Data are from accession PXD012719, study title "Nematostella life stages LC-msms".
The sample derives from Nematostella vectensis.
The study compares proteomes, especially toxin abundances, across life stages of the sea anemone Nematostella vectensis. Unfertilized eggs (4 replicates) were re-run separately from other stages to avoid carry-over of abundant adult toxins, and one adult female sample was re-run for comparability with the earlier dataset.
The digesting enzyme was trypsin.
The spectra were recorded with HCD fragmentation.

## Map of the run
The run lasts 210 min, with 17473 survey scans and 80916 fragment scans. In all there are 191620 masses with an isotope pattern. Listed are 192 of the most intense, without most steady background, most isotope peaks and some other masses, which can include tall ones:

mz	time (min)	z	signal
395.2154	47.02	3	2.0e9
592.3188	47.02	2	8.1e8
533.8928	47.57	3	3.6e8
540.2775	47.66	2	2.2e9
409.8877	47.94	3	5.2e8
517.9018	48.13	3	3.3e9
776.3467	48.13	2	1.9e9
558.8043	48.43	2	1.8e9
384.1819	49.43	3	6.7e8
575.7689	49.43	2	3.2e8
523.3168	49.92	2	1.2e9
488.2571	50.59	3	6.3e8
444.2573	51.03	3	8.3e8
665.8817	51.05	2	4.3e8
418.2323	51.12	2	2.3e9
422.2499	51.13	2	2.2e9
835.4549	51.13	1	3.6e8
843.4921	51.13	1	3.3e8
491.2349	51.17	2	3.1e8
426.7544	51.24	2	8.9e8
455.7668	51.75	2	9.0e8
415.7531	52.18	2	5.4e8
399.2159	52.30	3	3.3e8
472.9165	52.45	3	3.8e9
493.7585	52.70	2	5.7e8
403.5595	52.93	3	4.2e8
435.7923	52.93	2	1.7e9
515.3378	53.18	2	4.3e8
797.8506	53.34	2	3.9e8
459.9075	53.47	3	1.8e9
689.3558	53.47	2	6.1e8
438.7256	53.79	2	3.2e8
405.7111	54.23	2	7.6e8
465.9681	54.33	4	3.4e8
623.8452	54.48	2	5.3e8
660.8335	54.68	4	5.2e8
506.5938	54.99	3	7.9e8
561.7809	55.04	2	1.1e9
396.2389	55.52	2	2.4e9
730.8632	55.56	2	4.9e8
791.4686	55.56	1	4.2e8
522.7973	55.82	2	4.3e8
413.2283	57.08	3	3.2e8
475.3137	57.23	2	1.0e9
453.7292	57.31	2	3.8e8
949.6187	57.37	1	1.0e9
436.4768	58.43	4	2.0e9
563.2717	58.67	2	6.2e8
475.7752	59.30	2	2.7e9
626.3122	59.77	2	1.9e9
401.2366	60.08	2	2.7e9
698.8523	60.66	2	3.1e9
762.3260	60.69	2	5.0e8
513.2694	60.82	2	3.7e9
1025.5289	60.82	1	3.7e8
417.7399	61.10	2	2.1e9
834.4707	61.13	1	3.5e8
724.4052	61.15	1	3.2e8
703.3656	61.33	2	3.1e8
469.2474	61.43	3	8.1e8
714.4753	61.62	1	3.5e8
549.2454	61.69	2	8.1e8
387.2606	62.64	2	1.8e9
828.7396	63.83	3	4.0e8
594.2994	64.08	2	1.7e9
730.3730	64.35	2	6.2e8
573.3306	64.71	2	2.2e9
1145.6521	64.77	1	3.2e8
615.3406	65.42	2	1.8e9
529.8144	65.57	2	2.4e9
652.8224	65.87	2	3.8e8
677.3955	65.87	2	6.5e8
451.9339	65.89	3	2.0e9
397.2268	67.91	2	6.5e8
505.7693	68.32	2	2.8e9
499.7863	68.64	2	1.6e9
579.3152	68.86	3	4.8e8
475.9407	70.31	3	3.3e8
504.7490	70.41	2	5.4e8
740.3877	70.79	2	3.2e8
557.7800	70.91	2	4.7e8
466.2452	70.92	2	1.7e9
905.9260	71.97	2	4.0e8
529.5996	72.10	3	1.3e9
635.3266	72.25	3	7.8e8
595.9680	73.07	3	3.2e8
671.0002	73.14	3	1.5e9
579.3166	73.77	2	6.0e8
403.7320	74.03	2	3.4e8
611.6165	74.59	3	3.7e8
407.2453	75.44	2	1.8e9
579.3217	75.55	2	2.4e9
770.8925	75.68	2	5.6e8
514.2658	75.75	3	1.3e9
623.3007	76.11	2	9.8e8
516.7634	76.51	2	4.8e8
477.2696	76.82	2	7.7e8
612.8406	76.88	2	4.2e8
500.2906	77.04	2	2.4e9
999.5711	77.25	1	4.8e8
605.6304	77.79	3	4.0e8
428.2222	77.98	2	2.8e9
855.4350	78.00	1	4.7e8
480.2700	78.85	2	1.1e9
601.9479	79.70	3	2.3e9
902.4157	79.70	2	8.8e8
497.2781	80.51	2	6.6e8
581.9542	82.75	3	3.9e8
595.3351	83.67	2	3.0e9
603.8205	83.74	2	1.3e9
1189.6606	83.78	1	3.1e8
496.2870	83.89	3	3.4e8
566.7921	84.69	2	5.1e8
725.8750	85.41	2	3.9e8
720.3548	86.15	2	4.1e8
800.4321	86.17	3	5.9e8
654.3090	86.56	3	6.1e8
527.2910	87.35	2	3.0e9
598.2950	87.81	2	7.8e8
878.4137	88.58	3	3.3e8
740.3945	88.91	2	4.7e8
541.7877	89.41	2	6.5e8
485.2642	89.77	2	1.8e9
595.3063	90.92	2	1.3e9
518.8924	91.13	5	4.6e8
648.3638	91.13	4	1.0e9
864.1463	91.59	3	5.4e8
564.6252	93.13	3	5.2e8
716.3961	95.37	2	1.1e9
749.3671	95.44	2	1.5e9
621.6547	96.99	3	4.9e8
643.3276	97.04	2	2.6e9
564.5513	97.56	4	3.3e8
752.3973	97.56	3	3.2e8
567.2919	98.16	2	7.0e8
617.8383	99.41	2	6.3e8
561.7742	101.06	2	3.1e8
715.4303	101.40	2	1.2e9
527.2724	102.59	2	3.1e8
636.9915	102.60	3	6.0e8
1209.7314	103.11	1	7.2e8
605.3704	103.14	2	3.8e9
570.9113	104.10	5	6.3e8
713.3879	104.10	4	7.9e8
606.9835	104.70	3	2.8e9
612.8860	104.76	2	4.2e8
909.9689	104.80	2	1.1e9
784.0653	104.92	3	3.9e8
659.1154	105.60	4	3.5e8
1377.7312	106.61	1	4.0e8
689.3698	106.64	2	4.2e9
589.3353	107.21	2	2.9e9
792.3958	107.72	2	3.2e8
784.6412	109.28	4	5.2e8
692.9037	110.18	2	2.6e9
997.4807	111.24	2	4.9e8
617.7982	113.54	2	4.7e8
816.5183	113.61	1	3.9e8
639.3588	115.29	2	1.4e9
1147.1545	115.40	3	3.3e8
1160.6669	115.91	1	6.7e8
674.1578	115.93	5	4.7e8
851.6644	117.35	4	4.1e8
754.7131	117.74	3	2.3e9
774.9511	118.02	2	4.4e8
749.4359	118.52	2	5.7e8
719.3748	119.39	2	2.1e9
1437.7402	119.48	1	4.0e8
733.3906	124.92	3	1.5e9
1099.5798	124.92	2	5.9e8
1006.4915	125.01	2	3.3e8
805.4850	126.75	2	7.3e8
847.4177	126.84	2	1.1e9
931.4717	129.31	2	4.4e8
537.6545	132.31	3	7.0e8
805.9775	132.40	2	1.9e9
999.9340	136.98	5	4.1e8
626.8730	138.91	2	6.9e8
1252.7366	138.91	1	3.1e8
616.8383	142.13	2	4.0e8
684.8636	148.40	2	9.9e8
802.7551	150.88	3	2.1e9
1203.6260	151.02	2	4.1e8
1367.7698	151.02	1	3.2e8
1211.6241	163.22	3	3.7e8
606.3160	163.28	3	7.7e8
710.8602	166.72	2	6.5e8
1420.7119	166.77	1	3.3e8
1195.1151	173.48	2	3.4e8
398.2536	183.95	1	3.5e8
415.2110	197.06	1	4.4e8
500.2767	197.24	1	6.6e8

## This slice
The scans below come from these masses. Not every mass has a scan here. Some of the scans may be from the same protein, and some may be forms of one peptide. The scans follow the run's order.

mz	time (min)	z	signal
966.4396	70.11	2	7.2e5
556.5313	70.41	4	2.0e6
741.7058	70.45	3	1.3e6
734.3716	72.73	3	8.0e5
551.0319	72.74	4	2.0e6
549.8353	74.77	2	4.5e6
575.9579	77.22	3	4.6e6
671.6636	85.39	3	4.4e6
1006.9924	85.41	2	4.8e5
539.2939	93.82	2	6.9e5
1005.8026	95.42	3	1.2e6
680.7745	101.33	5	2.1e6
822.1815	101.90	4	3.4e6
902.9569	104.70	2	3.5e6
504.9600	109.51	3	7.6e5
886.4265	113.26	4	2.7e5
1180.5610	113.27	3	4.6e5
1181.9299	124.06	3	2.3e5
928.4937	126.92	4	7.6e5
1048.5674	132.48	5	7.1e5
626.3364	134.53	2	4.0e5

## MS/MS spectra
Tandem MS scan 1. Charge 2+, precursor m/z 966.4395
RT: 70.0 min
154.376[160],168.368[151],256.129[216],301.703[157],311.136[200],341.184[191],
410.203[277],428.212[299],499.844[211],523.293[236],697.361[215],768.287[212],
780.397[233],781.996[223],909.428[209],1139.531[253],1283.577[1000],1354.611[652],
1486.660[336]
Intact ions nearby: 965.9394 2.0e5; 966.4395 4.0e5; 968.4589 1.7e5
Assignments:
y4	523.293
y6	780.397
y7	909.428
y9	1139.531
y11	1283.577
y12	1354.611
b3-H2O	256.129
b5-H2O	428.212
Call: SSVTAMAGSTEEEQFTQK selected as M+1
Assignment confidence: 90%

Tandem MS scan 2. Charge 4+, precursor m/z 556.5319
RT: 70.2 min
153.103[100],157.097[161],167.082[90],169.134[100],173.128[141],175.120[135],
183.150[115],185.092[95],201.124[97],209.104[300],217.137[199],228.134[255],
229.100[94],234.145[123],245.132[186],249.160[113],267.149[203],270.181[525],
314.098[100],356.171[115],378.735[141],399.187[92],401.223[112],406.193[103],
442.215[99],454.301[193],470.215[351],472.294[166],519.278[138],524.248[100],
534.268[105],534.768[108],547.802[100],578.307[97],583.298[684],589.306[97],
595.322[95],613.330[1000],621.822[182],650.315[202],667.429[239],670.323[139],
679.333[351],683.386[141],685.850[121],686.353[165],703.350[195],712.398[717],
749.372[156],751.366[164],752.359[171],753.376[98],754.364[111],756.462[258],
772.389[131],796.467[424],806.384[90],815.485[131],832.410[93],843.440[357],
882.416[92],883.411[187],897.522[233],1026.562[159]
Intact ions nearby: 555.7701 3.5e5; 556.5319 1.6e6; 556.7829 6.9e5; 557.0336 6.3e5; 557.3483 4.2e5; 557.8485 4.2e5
Assignments:
y4	454.301
y6	667.429
y7	796.467
y8	897.522
y9	1026.562
y10++	578.307
y11++	621.822
y12++	679.333
y14++	772.389
b2	209.104
b3	356.171
b4	470.215
b5	583.298
b10++	534.768
y12-H2O++	670.323
b7-H2O	749.372
internal-PSVD	399.187
Call: AHFNLPSVDSEETEGRPPIK
Assignment confidence: 99%

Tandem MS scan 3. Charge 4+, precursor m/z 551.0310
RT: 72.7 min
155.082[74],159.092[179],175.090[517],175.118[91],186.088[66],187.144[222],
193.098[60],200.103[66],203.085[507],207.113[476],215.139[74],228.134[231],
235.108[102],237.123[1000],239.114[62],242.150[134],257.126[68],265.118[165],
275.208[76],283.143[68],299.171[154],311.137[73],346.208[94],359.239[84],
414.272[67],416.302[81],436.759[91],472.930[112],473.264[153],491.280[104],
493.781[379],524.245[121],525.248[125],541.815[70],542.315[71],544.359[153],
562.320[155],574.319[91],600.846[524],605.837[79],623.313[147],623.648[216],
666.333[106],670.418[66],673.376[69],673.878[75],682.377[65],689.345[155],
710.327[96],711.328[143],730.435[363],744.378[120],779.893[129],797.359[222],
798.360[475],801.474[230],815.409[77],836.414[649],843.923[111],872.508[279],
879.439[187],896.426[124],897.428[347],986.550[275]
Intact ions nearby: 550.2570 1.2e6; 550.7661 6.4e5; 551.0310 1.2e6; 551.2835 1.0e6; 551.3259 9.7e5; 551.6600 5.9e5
Assignments:
y2	275.208
y4	491.280
y5	562.320
y11++	666.333
y13++	744.378
y14++	779.893
y15++	815.409
y16++	843.923
y17++	879.439
b2	203.085
y4-H2O	473.264
a2	175.090
Call: AMIQAGAAGVHFEDQLASEKK
Assignment confidence: 99%
Likely also present: AMVSWGYER, 2+, precursor 549.75. Ions: y1 175.118, y4 524.245, y5 710.327, y6 797.359, y7 896.426

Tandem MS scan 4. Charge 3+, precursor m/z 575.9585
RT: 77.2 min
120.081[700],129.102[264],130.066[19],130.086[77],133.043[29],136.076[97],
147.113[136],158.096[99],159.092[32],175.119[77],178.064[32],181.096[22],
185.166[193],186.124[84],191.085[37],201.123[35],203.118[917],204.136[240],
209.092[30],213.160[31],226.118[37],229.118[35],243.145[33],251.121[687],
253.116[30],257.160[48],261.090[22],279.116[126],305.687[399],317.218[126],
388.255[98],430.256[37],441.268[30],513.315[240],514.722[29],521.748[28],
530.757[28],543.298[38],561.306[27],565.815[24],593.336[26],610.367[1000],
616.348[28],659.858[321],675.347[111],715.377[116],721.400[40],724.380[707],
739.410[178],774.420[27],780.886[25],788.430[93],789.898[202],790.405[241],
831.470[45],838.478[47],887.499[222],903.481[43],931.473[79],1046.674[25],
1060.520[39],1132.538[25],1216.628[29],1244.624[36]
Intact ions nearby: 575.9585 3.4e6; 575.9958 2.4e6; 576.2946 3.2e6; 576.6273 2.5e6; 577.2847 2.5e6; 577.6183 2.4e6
Assignments:
y1	147.113
y2	204.136
y3	317.218
y4	388.255
y11++	565.815
y12++	616.348
y13++	659.858
y14++	724.380
y15++	789.898
b2	279.116
y1-H2O	129.102
y1-NH3	130.086
y2-H2O	186.124
y8-H2O	788.430
y14-H2O++	715.377
a2	251.121
internal-ME	261.090
Imm-F	120.081
y15++ isotope	790.405
Call: FMESTARPAAFEALGK
Assignment confidence: 99%
Likely also present: VINKFEGVVEPPQIR, 3+, precursor 575.66. Ions: y1 175.119, b2 213.160, y4 513.315, y5 610.367, y6 739.410, y7 838.478, b8 887.499

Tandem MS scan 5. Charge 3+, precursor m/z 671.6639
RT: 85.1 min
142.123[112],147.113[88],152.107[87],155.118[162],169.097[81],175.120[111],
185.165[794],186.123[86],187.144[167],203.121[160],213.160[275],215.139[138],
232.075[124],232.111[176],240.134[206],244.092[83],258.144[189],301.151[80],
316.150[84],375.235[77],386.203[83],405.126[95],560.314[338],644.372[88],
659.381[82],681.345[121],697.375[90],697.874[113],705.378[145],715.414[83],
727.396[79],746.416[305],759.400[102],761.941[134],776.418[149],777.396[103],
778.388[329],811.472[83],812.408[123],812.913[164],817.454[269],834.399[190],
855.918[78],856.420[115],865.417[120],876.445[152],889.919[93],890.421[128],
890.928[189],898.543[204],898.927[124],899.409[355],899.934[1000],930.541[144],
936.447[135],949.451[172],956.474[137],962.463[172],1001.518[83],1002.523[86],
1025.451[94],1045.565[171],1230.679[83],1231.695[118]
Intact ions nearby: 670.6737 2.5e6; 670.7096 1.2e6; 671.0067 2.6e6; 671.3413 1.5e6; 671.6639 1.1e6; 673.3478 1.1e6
Assignments:
y1	147.113
y5	681.345
y6	778.388
y7	865.417
y8	1025.451
y14++	856.420
Call: FPGKPLAYNC(cam)SPSFNWK
Assignment confidence: 90%

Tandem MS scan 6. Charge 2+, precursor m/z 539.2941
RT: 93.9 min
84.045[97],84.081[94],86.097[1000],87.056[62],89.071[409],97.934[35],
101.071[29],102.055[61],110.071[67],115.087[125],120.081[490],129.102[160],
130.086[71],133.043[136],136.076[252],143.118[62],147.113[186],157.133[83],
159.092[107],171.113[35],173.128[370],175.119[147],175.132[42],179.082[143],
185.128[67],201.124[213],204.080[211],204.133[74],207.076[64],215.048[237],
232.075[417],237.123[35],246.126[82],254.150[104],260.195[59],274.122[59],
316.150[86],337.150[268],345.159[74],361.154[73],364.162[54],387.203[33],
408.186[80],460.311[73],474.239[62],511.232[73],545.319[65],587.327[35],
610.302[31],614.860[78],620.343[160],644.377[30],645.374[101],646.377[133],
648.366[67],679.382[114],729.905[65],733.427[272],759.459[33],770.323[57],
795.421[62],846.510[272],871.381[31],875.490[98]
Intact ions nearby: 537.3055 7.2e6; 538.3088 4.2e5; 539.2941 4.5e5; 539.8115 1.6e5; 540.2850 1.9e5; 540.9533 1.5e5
Assignments:
y1	147.113
y2	260.195
y4	460.311
y5	620.343
y6	733.427
y7	846.510
b2	232.075
b3	345.159
y1-H2O	129.102
y1-NH3	130.086
a2	204.080
internal-LC(cam)S	361.154
internal-C(cam)LL	387.203
internal-LLC(cam)S	474.239
Imm-K-NH3	84.081
Imm-L/I	86.097
Imm-C(cam)	133.043
Call: AC(cam)LLC(cam)SLIK
Assignment confidence: 99%

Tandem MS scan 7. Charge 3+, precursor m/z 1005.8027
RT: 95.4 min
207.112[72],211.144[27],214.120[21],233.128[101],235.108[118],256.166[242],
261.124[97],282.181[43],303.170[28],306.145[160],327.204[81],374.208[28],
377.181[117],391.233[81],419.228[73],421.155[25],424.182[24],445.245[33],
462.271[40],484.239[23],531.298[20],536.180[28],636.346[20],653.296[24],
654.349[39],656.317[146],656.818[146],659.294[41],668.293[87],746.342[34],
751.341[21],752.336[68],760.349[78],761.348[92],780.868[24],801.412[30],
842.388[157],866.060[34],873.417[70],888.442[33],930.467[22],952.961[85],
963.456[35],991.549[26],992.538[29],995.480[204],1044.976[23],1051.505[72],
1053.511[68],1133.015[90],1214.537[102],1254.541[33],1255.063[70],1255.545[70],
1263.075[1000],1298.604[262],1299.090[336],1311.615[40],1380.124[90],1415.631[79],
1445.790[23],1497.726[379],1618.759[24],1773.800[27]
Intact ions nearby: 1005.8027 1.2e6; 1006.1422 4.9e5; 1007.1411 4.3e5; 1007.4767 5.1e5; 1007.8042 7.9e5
Assignments:
y4	531.298
y14++	873.417
y16++	995.480
y18++	1133.015
y19++	1214.537
y20++	1263.075
y21++	1298.604
y22++	1380.124
y23++	1415.631
b3	256.166
b4	419.228
y20-NH3++	1254.541
a4	391.233
internal-AYA	306.145
internal-PYC(cam)	421.155
internal-PYC(cam)D	536.180
Call: ALAYAPYC(cam)DMLWC(cam)ETGKPNIEEARR selected as M+1
Assignment confidence: 90%

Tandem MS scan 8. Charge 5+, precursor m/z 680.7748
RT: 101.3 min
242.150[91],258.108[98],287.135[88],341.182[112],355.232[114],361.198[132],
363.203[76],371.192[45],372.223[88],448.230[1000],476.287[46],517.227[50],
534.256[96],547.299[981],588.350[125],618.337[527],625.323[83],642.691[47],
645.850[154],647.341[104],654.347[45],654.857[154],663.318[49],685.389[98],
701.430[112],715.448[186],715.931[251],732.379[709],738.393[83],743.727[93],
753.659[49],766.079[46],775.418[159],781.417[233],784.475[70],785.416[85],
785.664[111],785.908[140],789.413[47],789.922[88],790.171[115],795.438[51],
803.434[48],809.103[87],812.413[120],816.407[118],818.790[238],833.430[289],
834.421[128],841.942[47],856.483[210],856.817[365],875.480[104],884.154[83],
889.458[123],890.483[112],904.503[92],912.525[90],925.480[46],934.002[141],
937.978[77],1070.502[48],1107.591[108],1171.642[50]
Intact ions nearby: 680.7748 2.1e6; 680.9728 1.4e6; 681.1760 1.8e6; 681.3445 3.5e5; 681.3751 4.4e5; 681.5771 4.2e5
Assignments:
y2	361.198
y3	448.230
y4	547.299
y5	618.337
y6	732.379
y7	833.430
y12++	654.857
b3	355.232
b5	647.341
b14++	841.942
b16++	934.002
b22+++	818.790
b23+++	856.483
y7-NH3	816.407
y12-H2O++	645.850
internal-LQ	242.150
internal-QE	258.108
internal-TNA	287.135
internal-PPPA	363.203
internal-LQE	371.192
internal-PPPAL	476.287
internal-LQEY	534.256
internal-PKPPPA	588.350
b23+++ isotope	856.817
Call: ILQEYITQEGHKLELAPKPPPALTNAVSWR
Assignment confidence: 90%

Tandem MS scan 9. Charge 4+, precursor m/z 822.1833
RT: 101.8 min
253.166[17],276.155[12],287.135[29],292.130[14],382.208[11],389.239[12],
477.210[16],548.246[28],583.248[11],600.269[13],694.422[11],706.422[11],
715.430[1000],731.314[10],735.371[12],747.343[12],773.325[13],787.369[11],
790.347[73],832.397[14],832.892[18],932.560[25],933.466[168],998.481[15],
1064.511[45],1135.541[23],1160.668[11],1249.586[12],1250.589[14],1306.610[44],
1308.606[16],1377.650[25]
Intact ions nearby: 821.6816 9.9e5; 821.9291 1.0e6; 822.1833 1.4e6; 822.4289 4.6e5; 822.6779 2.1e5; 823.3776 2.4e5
Assignments: none made
Call: none found

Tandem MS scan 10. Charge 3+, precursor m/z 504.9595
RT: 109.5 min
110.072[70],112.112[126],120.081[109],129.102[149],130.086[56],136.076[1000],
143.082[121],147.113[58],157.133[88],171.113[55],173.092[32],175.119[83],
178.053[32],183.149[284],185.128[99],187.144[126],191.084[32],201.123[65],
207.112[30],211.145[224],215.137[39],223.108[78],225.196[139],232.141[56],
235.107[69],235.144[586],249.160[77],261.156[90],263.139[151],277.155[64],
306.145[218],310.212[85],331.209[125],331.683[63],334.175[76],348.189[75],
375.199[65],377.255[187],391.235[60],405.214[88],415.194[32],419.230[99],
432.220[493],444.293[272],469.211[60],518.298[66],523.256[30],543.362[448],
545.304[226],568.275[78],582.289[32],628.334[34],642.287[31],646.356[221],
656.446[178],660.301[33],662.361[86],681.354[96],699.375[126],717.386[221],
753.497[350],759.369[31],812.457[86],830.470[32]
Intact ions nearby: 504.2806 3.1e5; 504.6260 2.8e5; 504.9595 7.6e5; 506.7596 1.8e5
Assignments:
y1	175.119
y2	232.141
y3	331.209
y4	444.293
y5	543.362
y6	656.446
y7	753.497
y7++	377.255
b2	185.128
b7	660.301
b8	759.369
b7-H2O	642.287
a2	157.133
internal-VPL	310.212
Call: LAADTMGVPLVIVGR selected as M+1
Assignment confidence: 99%

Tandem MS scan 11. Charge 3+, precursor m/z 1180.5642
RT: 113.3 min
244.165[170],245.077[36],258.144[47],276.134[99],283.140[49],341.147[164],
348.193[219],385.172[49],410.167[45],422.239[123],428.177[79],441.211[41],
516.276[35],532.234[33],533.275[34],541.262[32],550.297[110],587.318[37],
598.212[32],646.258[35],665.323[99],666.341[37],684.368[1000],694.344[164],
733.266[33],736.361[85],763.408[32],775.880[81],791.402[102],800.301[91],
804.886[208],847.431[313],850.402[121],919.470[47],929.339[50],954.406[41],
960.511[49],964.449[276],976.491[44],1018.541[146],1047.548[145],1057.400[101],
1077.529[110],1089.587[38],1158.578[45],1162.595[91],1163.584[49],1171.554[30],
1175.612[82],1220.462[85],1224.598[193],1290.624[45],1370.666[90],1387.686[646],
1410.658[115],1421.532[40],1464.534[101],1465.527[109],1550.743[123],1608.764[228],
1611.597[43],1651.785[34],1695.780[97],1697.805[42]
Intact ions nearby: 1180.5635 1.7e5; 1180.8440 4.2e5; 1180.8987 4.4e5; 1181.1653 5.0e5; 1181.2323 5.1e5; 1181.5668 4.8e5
Assignments:
y2	244.165
y5	516.276
y6	587.318
y7	684.368
y8	847.431
y9	960.511
y10	1047.548
y11	1175.612
y12	1290.624
y13	1387.686
y13++	694.344
y14	1550.743
y14++	775.880
y15	1651.785
b3	348.193
b7	791.402
b8	919.470
b9	1018.541
b10	1089.587
y11-NH3	1158.578
y13-NH3	1370.666
internal-LSG	258.144
internal-PAN	283.140
internal-PDQ	341.147
internal-PDQS	428.177
internal-PANSA	441.211
internal-PDQSL	541.262
Call: AIYLSGWQVAADNNEAGQTYPDQSLYPANSAPK
Assignment confidence: 99%

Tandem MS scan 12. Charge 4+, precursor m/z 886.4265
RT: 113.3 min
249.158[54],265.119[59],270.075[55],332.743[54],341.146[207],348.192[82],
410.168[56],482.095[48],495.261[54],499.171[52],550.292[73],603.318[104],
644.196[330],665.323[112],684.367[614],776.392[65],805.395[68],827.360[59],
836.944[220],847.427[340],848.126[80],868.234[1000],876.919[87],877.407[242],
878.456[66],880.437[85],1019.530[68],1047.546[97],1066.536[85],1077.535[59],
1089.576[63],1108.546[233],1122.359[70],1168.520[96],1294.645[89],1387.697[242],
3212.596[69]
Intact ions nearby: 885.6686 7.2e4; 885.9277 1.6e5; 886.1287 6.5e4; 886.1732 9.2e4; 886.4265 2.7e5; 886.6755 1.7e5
Assignments:
y7	684.367
y8	847.427
y10	1047.546
y13	1387.697
b3	348.192
b10	1089.576
internal-PDQ	341.146
Call: AIYLSGWQVAADNNEAGQTYPDQSLYPANSAPK selected as M+3
Assignment confidence: 55%

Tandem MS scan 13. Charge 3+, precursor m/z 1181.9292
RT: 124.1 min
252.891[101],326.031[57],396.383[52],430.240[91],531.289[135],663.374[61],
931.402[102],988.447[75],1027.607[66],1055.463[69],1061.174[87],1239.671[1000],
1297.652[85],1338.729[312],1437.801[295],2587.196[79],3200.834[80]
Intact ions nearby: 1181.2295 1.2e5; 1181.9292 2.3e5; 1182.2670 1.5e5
Assignments: none made
Call: unidentified

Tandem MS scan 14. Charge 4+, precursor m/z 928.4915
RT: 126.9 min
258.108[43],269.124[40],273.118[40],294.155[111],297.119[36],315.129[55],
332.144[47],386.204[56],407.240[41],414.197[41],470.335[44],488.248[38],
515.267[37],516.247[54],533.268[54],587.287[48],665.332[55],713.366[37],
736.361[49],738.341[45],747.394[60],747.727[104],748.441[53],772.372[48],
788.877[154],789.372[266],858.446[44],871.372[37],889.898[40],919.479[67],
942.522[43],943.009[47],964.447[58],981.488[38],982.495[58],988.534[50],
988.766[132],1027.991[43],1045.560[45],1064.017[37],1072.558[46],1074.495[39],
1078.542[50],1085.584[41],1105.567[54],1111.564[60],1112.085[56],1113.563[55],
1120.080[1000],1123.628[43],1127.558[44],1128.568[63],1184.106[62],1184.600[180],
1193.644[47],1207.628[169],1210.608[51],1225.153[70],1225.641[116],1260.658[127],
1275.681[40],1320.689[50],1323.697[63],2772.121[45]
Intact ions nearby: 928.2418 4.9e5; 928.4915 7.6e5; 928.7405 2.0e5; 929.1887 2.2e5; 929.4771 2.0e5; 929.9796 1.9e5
Assignments:
y17++	942.522
y21++	1120.080
y23++	1225.153
b5	533.268
b10	988.534
b13	1260.658
y10-NH3	1128.568
y21-NH3++	1111.564
b5-H2O	515.267
b5-NH3	516.247
b6-NH3	587.287
b9-NH3	858.446
b11-NH3	1072.558
internal-GNP	269.124
internal-TGN	273.118
internal-NLAS	386.204
Call: SFANLASIALTGNPIPGNSPVADKDLTSENVINQIK selected as M+2
Assignment confidence: 60%

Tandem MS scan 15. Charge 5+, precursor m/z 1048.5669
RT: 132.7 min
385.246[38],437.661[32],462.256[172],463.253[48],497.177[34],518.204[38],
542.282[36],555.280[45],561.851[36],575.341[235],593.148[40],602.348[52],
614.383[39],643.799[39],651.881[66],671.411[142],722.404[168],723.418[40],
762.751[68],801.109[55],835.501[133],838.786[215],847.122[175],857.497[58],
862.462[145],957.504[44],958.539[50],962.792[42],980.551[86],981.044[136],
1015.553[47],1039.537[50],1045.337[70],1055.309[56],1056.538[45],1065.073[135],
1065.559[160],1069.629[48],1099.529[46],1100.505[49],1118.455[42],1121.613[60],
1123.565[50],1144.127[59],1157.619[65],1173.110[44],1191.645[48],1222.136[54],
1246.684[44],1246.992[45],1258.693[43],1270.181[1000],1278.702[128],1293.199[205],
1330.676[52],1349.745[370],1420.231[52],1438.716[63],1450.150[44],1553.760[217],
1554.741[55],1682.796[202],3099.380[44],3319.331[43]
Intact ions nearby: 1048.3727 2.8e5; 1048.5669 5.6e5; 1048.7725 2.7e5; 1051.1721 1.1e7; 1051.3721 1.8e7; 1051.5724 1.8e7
Assignments: none made
Call: not identified

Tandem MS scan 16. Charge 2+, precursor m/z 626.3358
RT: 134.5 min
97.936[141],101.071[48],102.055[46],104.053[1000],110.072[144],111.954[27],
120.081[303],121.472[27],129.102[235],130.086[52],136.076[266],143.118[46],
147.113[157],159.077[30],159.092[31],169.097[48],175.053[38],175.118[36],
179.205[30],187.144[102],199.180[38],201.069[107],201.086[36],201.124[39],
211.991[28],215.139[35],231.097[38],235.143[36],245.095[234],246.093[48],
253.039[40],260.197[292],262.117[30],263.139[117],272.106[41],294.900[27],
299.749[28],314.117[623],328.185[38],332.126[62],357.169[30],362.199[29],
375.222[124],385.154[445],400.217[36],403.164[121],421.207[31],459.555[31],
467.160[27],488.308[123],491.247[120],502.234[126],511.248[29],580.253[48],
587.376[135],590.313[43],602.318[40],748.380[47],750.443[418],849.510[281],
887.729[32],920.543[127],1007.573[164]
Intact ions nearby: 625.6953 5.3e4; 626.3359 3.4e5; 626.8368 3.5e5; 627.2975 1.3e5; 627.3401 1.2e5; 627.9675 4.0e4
Assignments:
y1	147.113
y2	260.197
y3	375.222
y4	488.308
y5	587.376
y6	750.443
y7	849.510
y8	920.543
y9	1007.573
b2	245.095
b3	332.126
b4	403.164
b5	502.234
y1-H2O	129.102
y1-NH3	130.086
b3-H2O	314.117
b4-H2O	385.154
internal-SA	159.077
internal-VY-CO	235.143
internal-VY	263.139
internal-VLD	328.185
internal-SAVY	421.207
internal-YVLD	491.247
Imm-M	104.053
Imm-Y	136.076
Call: (ac)-AMSAVYVLDIK
Assignment confidence: 99%

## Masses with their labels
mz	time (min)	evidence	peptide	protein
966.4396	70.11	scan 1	SSVTAMAGSTEEEQFTQK selected as M+1	isocitrate lyase (A7RM89)
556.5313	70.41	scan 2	AHFNLPSVDSEETEGRPPIK	MHD domain-containing protein (A7RTW3)
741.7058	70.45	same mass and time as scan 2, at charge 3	AHFNLPSVDSEETEGRPPIK	MHD domain-containing protein (A7RTW3)
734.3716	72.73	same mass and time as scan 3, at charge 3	AMIQAGAAGVHFEDQLASEKK	isocitrate lyase (A7RM89)
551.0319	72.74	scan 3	AMIQAGAAGVHFEDQLASEKK	isocitrate lyase (A7RM89)
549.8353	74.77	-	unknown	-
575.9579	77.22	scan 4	FMESTARPAAFEALGK	Uncharacterized protein (A7RFJ9)
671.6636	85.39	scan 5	FPGKPLAYNC(cam)SPSFNWK	isocitrate lyase (A7RM89)
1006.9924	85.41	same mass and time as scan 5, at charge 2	FPGKPLAYNC(cam)SPSFNWK	isocitrate lyase (A7RM89)
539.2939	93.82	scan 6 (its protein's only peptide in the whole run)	AC(cam)LLC(cam)SLIK	Transcription elongation factor SPT4 (A7S2Z5) (rests on one peptide)
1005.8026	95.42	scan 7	ALAYAPYC(cam)DMLWC(cam)ETGKPNIEEARR selected as M+1	isocitrate lyase (A7RM89)
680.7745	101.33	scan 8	ILQEYITQEGHKLELAPKPPPALTNAVSWR	MHD domain-containing protein (A7RTW3)
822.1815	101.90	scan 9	unknown	-
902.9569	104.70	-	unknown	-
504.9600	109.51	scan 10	LAADTMGVPLVIVGR selected as M+1	isocitrate lyase (A7RM89)
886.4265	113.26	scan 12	AIYLSGWQVAADNNEAGQTYPDQSLYPANSAPK selected as M+3 (uncertain)	isocitrate lyase (A7RM89), if the peptide is right
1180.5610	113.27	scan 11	AIYLSGWQVAADNNEAGQTYPDQSLYPANSAPK	isocitrate lyase (A7RM89)
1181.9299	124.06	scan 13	unknown	-
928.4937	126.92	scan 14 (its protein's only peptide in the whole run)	SFANLASIALTGNPIPGNSPVADKDLTSENVINQIK selected as M+2 (uncertain)	Glycerate kinase (A7SEK0), if the peptide is right (rests on one peptide)
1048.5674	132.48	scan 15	unknown	-
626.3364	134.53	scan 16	(ac)-AMSAVYVLDIK	MHD domain-containing protein (A7RTW3)

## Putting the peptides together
- Scans 1, 3, 5, 7, 10 and 11: 6 peptides of isocitrate lyase (NEMVEDRAFT_v1g179675, A7RM89). These scans cover residues 77-109, 159-179, 203-217, 261-285, 294-310 and 403-420 of its 428 residues. Scan 12 may belong here too.
- Scans 2, 8 and 16: 3 peptides of MHD domain-containing protein (NEMVEDRAFT_v1g162648, A7RTW3). These scans cover residues 2-12, 131-160 and 358-377 of its 423 residues.